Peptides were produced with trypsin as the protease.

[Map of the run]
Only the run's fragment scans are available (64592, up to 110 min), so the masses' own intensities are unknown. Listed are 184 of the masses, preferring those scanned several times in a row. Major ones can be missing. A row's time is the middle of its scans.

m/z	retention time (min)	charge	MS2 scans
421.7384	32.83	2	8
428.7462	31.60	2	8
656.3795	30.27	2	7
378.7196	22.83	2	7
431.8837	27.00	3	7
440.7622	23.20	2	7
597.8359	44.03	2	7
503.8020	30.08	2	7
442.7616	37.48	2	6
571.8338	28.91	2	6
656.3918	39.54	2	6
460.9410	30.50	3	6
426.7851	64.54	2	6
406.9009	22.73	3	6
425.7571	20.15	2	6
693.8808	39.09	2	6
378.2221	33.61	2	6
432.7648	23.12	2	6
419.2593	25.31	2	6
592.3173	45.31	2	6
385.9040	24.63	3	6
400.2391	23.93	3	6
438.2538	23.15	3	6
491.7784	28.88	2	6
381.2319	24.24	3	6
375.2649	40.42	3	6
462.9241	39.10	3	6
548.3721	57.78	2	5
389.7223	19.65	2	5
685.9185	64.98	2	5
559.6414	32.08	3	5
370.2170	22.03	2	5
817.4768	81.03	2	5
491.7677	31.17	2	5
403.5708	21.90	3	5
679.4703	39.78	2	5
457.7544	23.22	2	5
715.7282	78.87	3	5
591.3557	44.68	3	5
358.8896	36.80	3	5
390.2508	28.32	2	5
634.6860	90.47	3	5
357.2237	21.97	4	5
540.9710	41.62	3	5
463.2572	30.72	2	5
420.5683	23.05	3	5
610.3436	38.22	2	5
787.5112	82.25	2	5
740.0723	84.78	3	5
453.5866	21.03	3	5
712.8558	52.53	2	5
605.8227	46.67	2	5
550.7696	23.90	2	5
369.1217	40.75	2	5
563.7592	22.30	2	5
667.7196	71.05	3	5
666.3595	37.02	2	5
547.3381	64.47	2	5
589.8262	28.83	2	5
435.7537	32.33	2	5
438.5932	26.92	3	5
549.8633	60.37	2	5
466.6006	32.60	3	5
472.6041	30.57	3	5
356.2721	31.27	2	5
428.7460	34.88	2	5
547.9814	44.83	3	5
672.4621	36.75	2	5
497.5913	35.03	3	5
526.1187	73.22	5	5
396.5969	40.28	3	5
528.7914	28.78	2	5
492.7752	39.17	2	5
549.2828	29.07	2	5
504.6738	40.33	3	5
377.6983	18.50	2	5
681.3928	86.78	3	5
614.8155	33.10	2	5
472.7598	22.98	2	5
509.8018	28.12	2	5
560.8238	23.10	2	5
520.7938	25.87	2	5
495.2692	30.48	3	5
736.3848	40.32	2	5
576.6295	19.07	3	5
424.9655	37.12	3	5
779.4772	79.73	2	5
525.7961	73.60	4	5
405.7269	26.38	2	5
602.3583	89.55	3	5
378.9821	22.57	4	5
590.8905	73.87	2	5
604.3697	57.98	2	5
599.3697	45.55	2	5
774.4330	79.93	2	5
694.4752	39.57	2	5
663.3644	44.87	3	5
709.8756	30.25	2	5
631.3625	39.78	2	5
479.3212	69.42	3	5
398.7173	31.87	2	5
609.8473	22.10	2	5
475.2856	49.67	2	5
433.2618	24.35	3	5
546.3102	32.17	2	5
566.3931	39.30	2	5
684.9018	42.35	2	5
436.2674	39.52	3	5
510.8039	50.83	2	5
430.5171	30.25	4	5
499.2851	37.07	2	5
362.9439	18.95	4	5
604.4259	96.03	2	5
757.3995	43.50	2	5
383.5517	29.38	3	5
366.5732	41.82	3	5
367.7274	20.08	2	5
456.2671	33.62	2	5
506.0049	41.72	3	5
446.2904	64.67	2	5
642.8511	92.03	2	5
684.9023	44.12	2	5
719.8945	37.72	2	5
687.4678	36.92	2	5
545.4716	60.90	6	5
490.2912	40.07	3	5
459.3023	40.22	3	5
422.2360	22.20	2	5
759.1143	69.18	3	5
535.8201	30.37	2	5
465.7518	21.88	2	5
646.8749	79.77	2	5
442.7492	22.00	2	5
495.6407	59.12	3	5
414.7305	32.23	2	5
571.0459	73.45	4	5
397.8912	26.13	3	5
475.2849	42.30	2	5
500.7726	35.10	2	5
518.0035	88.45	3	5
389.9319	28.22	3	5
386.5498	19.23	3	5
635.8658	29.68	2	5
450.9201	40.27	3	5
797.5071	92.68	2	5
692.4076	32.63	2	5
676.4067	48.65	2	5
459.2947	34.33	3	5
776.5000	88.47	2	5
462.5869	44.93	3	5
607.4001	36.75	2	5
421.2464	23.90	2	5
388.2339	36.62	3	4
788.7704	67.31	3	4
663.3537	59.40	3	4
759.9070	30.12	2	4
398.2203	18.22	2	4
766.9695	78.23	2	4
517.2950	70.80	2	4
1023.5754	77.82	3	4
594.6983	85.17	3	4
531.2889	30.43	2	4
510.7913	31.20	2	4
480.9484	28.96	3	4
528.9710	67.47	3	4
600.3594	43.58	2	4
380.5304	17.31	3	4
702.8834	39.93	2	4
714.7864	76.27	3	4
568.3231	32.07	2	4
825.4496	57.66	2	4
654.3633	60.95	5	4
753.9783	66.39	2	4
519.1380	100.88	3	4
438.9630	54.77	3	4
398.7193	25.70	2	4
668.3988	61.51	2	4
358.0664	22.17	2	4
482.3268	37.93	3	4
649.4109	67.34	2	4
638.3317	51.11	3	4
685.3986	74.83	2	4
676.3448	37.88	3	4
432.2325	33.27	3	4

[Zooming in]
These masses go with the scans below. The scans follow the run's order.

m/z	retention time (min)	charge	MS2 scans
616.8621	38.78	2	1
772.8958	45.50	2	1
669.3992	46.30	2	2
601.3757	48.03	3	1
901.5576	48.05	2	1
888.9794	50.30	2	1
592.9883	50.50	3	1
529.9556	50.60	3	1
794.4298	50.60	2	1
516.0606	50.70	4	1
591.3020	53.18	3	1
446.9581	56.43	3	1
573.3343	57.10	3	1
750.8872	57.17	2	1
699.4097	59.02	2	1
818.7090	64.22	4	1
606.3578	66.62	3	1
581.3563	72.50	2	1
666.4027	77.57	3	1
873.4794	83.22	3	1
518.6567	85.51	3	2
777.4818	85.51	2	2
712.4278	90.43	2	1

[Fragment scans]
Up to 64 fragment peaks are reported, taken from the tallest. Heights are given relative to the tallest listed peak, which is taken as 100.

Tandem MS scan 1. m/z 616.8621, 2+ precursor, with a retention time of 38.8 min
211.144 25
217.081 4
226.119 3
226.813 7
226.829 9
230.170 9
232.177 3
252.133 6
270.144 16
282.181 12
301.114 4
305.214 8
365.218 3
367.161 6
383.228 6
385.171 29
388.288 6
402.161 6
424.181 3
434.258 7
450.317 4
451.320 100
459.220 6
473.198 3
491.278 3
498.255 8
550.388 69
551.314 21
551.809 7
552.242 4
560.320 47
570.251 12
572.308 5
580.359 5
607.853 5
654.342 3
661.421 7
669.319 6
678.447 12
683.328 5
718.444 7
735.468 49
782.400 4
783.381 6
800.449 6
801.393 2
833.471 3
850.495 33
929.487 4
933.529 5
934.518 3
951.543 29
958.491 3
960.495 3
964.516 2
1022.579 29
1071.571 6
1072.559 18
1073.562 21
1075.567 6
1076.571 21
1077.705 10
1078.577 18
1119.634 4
Interpretation: LPATDGQVK(tmtpro)
Posterior probability: 99%
Fragment assignments:
451.32,y1
550.39,y2
735.47,y4
560.32,y8++
850.50,y5
951.54,y6
385.17,internal PATD
1022.58,y7
211.14,b2
551.31,y8-H2O++
270.14,internal PAT
678.45,y3
570.25,internal PATDGQ
282.18,b3
498.26,b5
305.21,intact tag
551.81,y8-NH3++
661.42,y3-NH3
718.44,y4-NH3
383.23,b4
252.13,internal PAT-H2O
402.16,internal TDGQ
933.53,y6-H2O
607.85,precursor-H2O++
1119.63,y8
217.08,internal TD
301.11,internal DGQ
782.40,b8
365.22,b4-H2O
833.47,y5-NH3
934.52,y6-NH3

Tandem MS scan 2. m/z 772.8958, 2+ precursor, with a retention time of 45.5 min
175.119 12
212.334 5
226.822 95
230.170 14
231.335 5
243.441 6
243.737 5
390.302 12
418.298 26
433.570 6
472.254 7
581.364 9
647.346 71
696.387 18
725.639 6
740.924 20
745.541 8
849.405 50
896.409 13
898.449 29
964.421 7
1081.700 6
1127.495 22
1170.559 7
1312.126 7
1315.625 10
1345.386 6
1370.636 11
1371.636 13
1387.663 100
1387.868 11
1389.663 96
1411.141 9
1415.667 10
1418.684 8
Interpretation: (tmtpro)-IYDSDTGNVTR
Posterior probability: 99%
Fragment assignments:
647.35,y6
849.41,y8
898.45,b5
418.30,b1
1127.50,y10
696.39,b3
390.30,a1
175.12,y1
581.36,b2
1170.56,b8
472.25,y4-NH3

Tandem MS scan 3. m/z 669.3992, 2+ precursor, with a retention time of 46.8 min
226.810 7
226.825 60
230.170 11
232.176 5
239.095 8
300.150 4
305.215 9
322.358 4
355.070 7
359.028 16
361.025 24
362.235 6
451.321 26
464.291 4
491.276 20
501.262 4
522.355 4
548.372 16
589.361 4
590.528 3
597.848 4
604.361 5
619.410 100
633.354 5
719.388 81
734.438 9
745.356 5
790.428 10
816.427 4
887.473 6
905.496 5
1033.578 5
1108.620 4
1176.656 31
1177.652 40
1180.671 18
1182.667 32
Interpretation: (tmtpro)-GEIDPAK(tmtpro)
Posterior probability: 99%
Fragment assignments:
619.41,y3
719.39,b4
451.32,y1
491.28,b2
734.44,y4
305.22,intact tag
362.24,b1
887.47,b6
604.36,b3
522.36,y2

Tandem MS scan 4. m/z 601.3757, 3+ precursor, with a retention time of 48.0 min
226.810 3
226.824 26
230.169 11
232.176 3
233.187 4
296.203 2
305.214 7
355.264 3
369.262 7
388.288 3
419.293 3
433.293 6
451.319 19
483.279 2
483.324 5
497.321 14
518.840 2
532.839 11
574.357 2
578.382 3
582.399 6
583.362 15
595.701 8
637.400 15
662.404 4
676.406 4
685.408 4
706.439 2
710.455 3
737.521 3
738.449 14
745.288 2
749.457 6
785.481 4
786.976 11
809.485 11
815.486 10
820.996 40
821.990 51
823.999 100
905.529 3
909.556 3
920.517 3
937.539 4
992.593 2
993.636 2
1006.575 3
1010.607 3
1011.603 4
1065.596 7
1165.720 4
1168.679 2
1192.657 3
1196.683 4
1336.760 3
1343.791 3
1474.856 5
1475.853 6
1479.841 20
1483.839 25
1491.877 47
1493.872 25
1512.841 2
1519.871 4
Interpretation: (tmtpro)-K(tmtpro)QQATWK(tmtpro)
Posterior probability: 99%
Fragment assignments:
451.32,y1
637.40,y2
583.36,b5++
738.45,y3
497.32,b3++
532.84,b4++
809.49,y4
595.70,precursor-NH3+++
1065.60,y6
369.26,b1++
305.21,intact tag
433.29,b2++
1165.72,b5
676.41,b6++
937.54,y5
920.52,y5-NH3
737.52,b1
574.36,b5-H2O++
993.64,b3

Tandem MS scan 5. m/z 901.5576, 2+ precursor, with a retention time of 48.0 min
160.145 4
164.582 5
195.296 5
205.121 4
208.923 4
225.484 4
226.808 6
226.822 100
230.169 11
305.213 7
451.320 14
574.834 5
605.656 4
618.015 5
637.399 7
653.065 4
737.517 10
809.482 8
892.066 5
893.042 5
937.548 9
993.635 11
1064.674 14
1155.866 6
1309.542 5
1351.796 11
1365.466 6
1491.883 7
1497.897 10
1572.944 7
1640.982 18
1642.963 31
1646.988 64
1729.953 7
Same neutral mass as scan 4, at another charge and at about the same time. Recurring here: scan 4's b1, b3, y1, y2, y4 and y5.
Interpretation: (tmtpro)-K(tmtpro)QQATWK(tmtpro)
Posterior probability: 99%
Fragment assignments:
1064.67,b4
451.32,y1
1351.80,b6
993.64,b3
737.52,b1
937.55,y5
809.48,y4
305.21,intact tag
637.40,y2
893.04,precursor-NH3++

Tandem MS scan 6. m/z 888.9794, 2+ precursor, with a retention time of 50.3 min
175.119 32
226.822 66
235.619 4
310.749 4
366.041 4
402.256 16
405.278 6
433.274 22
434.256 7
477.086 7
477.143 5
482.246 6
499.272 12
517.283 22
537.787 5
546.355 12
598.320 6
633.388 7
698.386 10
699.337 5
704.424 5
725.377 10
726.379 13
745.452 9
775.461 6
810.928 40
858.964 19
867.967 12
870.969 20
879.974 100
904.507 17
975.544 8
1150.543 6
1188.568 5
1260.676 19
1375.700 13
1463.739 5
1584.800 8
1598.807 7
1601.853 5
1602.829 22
Interpretation: (tmtpro)-QLSAAEAGLDDARR
Posterior probability: 99%
Fragment assignments:
879.97,precursor-H2O++
175.12,y1
1602.83,b13
433.27,b1
517.28,y4
1260.68,b10
904.51,b6
402.26,y3
1375.70,b11
546.36,b2
499.27,y4-H2O
975.54,b7
633.39,b3
775.46,b5
405.28,a1
704.42,b4

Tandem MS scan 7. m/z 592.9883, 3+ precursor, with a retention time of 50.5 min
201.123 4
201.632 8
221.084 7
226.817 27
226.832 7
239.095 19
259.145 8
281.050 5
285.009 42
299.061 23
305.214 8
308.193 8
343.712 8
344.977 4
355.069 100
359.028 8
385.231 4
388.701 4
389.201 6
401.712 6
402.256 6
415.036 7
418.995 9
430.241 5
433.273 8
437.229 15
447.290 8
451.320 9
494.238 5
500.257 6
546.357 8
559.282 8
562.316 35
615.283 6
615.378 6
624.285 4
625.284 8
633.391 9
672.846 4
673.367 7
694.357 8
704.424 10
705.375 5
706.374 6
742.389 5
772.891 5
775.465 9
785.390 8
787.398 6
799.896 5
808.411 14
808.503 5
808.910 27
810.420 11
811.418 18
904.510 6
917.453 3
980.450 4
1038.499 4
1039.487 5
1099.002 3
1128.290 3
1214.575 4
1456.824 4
The same neutral mass as scan 6, in a different charge state and at about the same time. Recurring here: scan 6's b1, b2, b3, b4, b5, b6 and y3.
Interpretation: (tmtpro)-QLSAAEAGLDDARR
Posterior probability: 99%
Fragment assignments:
437.23,y8++
704.42,b4
775.47,b5
633.39,b3
546.36,b2
785.39,y7-NH3
433.27,b1
259.15,y4++
201.63,y3++
305.21,intact tag
500.26,y4-NH3
402.26,y3
615.28,y5-NH3
401.71,y7++
615.38,b3-H2O
904.51,b6
1214.58,y12-NH3
672.85,y13++
385.23,y3-NH3

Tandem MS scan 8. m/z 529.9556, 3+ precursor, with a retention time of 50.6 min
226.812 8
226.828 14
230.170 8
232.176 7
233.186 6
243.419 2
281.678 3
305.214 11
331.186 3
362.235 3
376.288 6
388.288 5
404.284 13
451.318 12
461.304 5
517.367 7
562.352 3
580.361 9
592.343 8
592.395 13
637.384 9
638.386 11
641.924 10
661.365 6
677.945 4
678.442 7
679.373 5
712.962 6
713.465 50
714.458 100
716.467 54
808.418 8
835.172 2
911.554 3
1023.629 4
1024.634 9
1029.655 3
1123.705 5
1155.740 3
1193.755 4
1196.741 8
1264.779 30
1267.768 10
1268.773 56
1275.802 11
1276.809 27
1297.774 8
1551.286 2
Interpretation: (tmtpro)-GVMSEAEEK(tmtpro)
Posterior probability: 90%
Fragment assignments:
451.32,y1
305.21,intact tag
580.36,y2
592.34,b3
808.42,b5
661.37,b4-H2O
679.37,b4
461.30,b2
562.35,y2-H2O
362.24,b1
281.68,y2-H2O++

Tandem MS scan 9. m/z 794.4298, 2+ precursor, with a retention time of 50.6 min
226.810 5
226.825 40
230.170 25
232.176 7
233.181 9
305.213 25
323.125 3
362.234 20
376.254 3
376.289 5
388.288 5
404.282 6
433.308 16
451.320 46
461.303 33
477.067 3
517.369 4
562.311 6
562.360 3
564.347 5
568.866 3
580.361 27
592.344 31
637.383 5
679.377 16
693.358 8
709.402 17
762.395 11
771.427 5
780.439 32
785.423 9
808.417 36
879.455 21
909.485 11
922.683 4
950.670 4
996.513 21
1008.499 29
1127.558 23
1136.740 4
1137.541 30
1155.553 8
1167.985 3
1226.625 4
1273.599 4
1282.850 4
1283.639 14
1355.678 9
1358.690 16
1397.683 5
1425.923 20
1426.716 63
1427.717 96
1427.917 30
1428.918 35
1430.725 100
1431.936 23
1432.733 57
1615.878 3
Same neutral mass as scan 8, in a different charge state and at about the same time. Shared peaks include that scan's b1, b2, b3, b4, b5, y1 and y2.
Interpretation: (tmtpro)-GVMSEAEEK(tmtpro)
Posterior probability: 99%
Fragment assignments:
451.32,y1
808.42,b5
461.30,b2
780.44,y4
592.34,b3
1137.54,b8
1008.50,b7
580.36,y2
305.21,intact tag
1127.56,y7
996.51,y6
879.46,b6
362.23,b1
709.40,y3
433.31,a2
679.38,b4
909.49,y5
785.42,precursor-H2O++
564.35,a3
1226.63,y8

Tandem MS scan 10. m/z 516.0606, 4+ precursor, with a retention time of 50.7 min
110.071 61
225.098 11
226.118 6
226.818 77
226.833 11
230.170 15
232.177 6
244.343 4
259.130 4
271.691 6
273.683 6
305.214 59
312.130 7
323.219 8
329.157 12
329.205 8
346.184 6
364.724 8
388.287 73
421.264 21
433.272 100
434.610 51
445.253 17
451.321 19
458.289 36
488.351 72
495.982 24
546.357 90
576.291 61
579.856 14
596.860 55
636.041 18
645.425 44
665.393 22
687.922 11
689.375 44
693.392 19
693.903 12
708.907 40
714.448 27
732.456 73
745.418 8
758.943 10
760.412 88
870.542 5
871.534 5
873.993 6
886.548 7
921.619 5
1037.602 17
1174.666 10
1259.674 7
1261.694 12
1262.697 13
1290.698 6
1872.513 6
Interpretation: (tmtpro)-QLVSHK(tmtpro)AIMVNGR
Posterior probability: 99%
Fragment assignments:
433.27,b1
546.36,b2
760.41,y7
732.46,b4
576.29,y5
110.07,immonium H
305.21,intact tag
596.86,y8++
434.61,b6+++
645.43,b3
689.38,y6
708.91,y10++
458.29,b7+++
714.45,b4-H2O
495.98,b8+++
665.39,y9++
445.25,y4
329.16,y3-NH3
225.10,internal SH
346.18,y3

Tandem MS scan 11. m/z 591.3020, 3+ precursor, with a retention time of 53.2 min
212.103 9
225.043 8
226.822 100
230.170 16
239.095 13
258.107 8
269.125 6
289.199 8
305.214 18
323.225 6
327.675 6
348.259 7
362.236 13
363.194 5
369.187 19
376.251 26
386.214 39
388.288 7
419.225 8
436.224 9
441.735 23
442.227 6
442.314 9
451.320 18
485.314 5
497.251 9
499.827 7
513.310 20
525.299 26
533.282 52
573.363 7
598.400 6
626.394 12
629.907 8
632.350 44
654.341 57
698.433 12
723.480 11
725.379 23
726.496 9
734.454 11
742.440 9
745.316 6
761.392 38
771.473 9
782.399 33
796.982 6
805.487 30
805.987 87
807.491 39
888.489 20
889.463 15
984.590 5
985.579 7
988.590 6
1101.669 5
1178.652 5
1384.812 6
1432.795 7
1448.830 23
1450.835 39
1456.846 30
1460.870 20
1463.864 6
Interpretation: (tmtpro)-GYEAGTQEVFPNR
Posterior probability: 99%
Fragment assignments:
654.34,b3
533.28,y4
632.35,y5
386.21,y3
761.39,y6
782.40,b5
525.30,b2
725.38,b4
369.19,y3-NH3
305.21,intact tag
362.24,b1
436.22,y7-H2O++
258.11,internal EAG

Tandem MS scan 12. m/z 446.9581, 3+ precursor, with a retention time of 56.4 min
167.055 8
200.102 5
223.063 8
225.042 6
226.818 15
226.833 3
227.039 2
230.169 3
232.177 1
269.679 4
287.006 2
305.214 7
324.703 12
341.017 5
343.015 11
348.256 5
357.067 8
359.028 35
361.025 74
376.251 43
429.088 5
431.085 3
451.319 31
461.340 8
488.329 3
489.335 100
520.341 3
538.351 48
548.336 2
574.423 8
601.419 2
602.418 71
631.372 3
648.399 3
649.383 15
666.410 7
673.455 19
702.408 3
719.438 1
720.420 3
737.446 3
Interpretation: (tmtpro)-ALLAQSK(tmtpro)
Posterior probability: 99%
Fragment assignments:
489.34,b2
602.42,b3
538.35,y2
376.25,b1
451.32,y1
673.46,b4
649.38,y3-NH3
324.70,y3-H2O++
574.42,a3
461.34,a2
305.21,intact tag
666.41,y3
200.10,internal AQ
348.26,a1
269.68,y2++
720.42,y4-NH3
520.34,y2-H2O
648.40,y3-H2O
737.45,y4
719.44,y4-H2O

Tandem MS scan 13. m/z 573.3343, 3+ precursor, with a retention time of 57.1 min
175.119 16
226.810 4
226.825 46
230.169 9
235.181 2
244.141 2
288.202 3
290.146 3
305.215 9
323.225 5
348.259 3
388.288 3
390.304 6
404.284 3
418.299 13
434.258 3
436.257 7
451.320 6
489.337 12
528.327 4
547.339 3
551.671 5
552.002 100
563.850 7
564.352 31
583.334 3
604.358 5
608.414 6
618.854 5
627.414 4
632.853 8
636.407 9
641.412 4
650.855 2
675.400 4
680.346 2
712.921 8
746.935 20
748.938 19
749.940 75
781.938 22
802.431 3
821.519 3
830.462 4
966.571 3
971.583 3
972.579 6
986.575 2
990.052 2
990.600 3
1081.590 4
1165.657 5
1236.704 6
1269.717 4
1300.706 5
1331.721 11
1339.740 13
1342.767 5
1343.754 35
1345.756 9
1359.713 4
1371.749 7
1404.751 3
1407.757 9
Interpretation: (tmtpro)-IAFVNK(tmtpro)M(ox)DR
Posterior probability: 90%
Fragment assignments:
552.00,precursor-CH4SO+++
175.12,y1
418.30,b1
489.34,b2
636.41,b3
305.22,intact tag
390.30,a1
1236.70,y8-CH4SO
608.41,a3
618.85,y8-CH4SO++
1300.71,y8
641.41,b6++
290.15,y2
650.86,y8++

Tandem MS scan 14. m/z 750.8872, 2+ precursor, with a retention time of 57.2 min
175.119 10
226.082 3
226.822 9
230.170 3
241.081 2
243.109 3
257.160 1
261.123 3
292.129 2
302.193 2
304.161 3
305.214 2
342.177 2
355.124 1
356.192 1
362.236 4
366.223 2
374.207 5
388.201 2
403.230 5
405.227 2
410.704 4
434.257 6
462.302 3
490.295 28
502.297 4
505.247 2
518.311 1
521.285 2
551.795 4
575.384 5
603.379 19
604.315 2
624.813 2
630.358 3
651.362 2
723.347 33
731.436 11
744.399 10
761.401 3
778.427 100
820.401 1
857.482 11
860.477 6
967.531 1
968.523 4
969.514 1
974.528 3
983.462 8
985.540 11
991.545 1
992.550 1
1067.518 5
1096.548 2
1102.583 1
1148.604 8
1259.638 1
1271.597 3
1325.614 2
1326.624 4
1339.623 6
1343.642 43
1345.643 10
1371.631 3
Interpretation: (tmtpro)-Q(deam)SSDPYIMVR
Posterior probability: 99%
Fragment assignments:
778.43,y6
723.35,b4
175.12,y1
983.46,b6
434.26,b1
1067.52,y9
374.21,internal PYI
761.40,y6-NH3
505.25,internal PYIM
1096.55,b7
388.20,y3-NH3
604.32,internal PYIMV
305.21,intact tag
521.29,b2
405.23,y3
820.40,b5
257.16,y2-NH3
518.31,y4

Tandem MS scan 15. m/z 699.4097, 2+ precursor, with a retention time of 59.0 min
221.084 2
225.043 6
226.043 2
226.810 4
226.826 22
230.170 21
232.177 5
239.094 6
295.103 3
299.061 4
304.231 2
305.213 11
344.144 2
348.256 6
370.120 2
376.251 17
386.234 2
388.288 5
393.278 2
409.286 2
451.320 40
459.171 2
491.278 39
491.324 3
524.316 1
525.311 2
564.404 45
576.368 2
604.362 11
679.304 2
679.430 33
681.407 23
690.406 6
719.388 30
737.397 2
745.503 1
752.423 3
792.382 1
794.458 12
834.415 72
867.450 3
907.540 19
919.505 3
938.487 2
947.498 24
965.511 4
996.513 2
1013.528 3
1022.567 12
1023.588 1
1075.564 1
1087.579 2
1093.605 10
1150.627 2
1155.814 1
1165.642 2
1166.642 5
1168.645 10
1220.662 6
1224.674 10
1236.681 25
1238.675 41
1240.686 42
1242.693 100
Interpretation: (tmtpro)-ADLDDIK(tmtpro)
Posterior probability: 60%
Not ruled out: (tmtpro)-ADIDDLK(tmtpro) [35%]
The I/L forms fit the peaks equally well.
Fragment assignments, assuming the first:
834.42,b5
564.40,y2
451.32,y1
491.28,b2
679.43,y3
719.39,b4
947.50,b6
907.54,y5
376.25,b1
1022.57,y6
794.46,y4
604.36,b3
305.21,intact tag
348.26,a1
690.41,precursor-H2O++
919.51,a6
576.37,a3
344.14,internal DLD
459.17,internal DLDD

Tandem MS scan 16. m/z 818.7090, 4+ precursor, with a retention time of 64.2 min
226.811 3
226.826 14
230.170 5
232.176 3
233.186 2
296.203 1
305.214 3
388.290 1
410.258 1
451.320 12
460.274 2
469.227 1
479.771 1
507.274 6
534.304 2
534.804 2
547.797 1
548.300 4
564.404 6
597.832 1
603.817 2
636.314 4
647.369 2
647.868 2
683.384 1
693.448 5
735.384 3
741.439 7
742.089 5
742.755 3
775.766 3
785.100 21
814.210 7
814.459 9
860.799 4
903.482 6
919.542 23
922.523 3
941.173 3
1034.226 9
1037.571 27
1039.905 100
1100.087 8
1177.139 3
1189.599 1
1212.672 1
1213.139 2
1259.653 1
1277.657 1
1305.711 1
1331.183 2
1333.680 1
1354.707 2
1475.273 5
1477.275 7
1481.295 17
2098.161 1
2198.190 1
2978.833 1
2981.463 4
Interpretation: (tmtpro)-SDEVLSDRVNASTLK(tmtpro)EPEEIK(tmtpro)
Posterior probability: 99%
Fragment assignments:
919.54,y5
785.10,b16+++
451.32,y1
814.46,precursor-NH3++++
741.44,y14+++
814.21,precursor-H2O++++
564.40,y2
903.48,b19+++
507.27,b2
693.45,y3
742.09,b15+++
636.31,b3
305.21,intact tag
735.38,b4
922.52,y19+++
1177.14,b16++
941.17,b20+++
603.82,b8++
460.27,y5++
1354.71,b19++
1212.67,y16++
1189.60,b8-NH3
469.23,internal PEEI

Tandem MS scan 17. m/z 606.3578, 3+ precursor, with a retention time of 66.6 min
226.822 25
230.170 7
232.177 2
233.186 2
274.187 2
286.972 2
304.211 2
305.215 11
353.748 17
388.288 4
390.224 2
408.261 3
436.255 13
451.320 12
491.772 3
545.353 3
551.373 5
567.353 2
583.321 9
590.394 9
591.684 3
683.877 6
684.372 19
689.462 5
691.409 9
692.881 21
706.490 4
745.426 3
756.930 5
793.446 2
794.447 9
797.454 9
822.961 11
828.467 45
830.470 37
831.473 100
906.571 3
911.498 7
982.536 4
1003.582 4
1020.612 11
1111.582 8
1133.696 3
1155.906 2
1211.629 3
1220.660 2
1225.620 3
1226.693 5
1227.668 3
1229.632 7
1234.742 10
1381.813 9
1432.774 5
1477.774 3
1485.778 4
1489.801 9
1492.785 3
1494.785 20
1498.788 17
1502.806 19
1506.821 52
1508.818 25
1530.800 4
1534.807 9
Interpretation: (tmtpro)-MFTINAEVRK(tmtpro)
Posterior probability: 99%
Fragment assignments:
684.37,b3
353.75,y3++
436.26,b1
451.32,y1
305.22,intact tag
1020.61,y6
1234.74,y8
797.45,b4
590.39,y2-NH3
583.32,b2
1381.81,y9
691.41,y9++
1111.58,b7
911.50,b5
683.88,b9++
689.46,y3-NH3
1003.58,y6-NH3
982.54,b6
706.49,y3
1133.70,y7
906.57,y5
408.26,a1
567.35,y7++
304.21,y2++

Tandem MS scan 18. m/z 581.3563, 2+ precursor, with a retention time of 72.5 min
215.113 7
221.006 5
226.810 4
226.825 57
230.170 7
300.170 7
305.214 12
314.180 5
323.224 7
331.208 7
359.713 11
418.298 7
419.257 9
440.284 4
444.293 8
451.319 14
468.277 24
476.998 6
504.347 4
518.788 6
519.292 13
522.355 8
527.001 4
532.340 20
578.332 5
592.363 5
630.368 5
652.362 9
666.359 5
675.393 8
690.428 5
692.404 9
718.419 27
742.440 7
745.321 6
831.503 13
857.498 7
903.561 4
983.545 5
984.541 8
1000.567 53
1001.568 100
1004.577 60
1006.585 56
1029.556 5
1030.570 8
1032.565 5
Interpretation: (tmtpro)-NLWIVGR
Posterior probability: 90%
Fragment assignments:
718.42,b3
532.34,b2
831.50,b4
305.21,intact tag
419.26,b1
444.29,y4
215.11,y2-NH3
331.21,y3
630.37,y5
314.18,y3-NH3
690.43,a3
504.35,a2

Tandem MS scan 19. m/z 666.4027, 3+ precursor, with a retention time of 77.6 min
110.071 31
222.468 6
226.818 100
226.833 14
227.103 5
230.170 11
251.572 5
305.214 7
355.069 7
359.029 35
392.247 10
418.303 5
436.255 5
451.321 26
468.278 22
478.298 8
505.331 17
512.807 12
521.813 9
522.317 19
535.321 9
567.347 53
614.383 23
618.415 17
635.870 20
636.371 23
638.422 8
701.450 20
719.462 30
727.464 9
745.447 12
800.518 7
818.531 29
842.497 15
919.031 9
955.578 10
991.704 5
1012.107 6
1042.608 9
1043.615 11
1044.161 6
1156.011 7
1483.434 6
Interpretation: (tmtpro)-SLITVHSLDLYK(tmtpro)
Posterior probability: 99%
Fragment assignments:
110.07,immonium H
719.46,b4
818.53,b5
451.32,y1
614.38,y2
636.37,b9++ isotope
701.45,b4-H2O
635.87,b9++
618.42,b3
505.33,b2
842.50,y4
512.81,b7-H2O++
392.25,b1
521.81,b7++
727.46,y3
478.30,b6++
800.52,b5-H2O
305.21,intact tag

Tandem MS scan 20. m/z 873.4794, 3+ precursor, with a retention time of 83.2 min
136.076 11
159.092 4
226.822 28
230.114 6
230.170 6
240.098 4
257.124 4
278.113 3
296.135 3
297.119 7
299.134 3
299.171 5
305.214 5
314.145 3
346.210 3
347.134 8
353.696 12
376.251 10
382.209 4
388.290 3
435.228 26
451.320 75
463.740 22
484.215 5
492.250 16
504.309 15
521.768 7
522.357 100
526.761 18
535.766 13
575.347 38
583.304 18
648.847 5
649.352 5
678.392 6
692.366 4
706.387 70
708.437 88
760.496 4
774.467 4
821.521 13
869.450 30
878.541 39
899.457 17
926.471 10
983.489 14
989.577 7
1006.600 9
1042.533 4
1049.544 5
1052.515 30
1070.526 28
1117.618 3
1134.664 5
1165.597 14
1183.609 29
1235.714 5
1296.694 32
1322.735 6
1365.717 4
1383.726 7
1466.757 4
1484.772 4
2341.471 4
Interpretation: (tmtpro)-AQAMYGGSLLSTQQGLWAK(tmtpro)
Posterior probability: 99%
Fragment assignments:
522.36,y2
708.44,y3
451.32,y1
706.39,b4
878.54,y5
575.35,b3
1296.69,b10
869.45,b5
1052.52,b8-H2O
1183.61,b9
1070.53,b8
504.31,b2
1165.60,b9-H2O
983.49,b7
821.52,y4
136.08,immonium Y
376.25,b1
926.47,b6
1006.60,y6
1383.73,b11
989.58,y6-NH3
1322.74,y9
230.11,internal TQ
678.39,a4
299.17,internal QGL
1134.66,y7
1235.71,y8
1049.54,y17-NH3++
305.21,intact tag
1365.72,b11-H2O
1466.76,b12-H2O
159.09,immonium W
1484.77,b12
1042.53,a8
257.12,internal QQ
314.15,internal QQG
346.21,y3-NH3++
278.11,internal YGG

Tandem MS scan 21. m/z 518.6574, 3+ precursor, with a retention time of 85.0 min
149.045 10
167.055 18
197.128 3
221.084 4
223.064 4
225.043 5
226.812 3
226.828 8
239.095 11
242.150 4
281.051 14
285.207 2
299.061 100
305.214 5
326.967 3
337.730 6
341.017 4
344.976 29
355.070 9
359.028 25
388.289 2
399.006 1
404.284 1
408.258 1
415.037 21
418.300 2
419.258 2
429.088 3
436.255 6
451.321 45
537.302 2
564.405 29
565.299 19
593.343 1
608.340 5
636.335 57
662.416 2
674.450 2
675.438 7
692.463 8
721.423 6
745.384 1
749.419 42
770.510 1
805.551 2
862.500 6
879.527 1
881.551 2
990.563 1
Interpretation: (tmtpro)-MEALLQLK(tmtpro)
Posterior probability: 99%
Fragment assignments:
636.34,b3
451.32,y1
749.42,b4
564.41,y2
565.30,b2
692.46,y3
675.44,y3-NH3
862.50,b5
436.26,b1
721.42,a4
608.34,a3
305.21,intact tag
242.15,internal LQ
674.45,y3-H2O
805.55,y4
537.30,a2
990.56,b6
408.26,a1

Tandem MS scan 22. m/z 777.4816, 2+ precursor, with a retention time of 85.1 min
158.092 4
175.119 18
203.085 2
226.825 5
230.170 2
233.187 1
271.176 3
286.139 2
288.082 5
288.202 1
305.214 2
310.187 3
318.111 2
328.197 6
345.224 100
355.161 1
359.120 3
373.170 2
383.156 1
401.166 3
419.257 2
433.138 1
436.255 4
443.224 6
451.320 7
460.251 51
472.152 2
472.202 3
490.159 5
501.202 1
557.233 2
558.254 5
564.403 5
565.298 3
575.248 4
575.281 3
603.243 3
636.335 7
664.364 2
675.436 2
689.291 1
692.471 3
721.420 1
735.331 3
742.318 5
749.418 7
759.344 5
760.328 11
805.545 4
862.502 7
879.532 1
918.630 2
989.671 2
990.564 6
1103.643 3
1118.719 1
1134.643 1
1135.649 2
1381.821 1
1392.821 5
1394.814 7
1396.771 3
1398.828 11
The same neutral mass as scan 21, in a different charge state and at about the same time. Shared peaks include scan 21's b2, b3, b4, b5, b6, y1, y2 and y4.
Interpretation: (tmtpro)-MEALLQLK(tmtpro)
Posterior probability: 99%
Fragment assignments:
749.42,b4
862.50,b5
451.32,y1
636.34,b3
990.56,b6
564.40,y2
436.26,b1
805.55,y4
565.30,b2
1103.64,b7
305.21,intact tag
675.44,y3-NH3
989.67,y6
918.63,y5
1118.72,y7
721.42,a4

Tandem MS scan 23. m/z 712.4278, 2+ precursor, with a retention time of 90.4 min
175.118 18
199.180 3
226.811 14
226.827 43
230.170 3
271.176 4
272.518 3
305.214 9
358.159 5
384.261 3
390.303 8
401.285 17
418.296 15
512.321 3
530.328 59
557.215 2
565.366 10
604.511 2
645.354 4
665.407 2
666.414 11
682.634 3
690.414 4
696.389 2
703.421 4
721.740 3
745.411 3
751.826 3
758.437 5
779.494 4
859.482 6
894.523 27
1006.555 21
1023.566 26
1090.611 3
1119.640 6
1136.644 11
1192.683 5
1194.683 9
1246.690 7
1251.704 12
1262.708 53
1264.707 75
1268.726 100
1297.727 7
Interpretation: (tmtpro)-LFTLDELIR
Posterior probability: 99%
Fragment assignments:
530.33,y4
894.52,b5
1023.57,b6
1006.56,y8
175.12,y1
401.29,y3
418.30,b1
1136.64,b7
666.41,b3
565.37,b2
305.21,intact tag
390.30,a1
859.48,y7
358.16,internal LDE
758.44,y6
703.42,precursor-H2O++
645.35,y5
271.18,y2-NH3
779.49,b4
512.32,y4-H2O
384.26,y3-NH3

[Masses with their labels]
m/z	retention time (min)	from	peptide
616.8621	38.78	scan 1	LPATDGQVK(tmtpro)
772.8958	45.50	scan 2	(tmtpro)-IYDSDTGNVTR
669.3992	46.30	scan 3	(tmtpro)-GEIDPAK(tmtpro)
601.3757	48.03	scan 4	(tmtpro)-K(tmtpro)QQATWK(tmtpro)
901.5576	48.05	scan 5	(tmtpro)-K(tmtpro)QQATWK(tmtpro)
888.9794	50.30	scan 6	(tmtpro)-QLSAAEAGLDDARR
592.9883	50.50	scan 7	(tmtpro)-QLSAAEAGLDDARR
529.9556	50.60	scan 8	(tmtpro)-GVMSEAEEK(tmtpro)
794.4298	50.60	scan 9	(tmtpro)-GVMSEAEEK(tmtpro)
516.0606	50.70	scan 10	(tmtpro)-QLVSHK(tmtpro)AIMVNGR
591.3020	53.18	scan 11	(tmtpro)-GYEAGTQEVFPNR
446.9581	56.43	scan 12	(tmtpro)-ALLAQSK(tmtpro)
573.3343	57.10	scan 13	(tmtpro)-IAFVNK(tmtpro)M(ox)DR
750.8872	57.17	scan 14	(tmtpro)-Q(deam)SSDPYIMVR
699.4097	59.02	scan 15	(tmtpro)-ADLDDIK(tmtpro) (I or L uncertain)
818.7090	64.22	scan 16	(tmtpro)-SDEVLSDRVNASTLK(tmtpro)EPEEIK(tmtpro)
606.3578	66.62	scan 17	(tmtpro)-MFTINAEVRK(tmtpro)
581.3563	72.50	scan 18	(tmtpro)-NLWIVGR
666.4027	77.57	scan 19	(tmtpro)-SLITVHSLDLYK(tmtpro)
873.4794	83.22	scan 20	(tmtpro)-AQAMYGGSLLSTQQGLWAK(tmtpro)
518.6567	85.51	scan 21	(tmtpro)-MEALLQLK(tmtpro)
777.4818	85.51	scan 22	(tmtpro)-MEALLQLK(tmtpro)
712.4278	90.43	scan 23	(tmtpro)-LFTLDELIR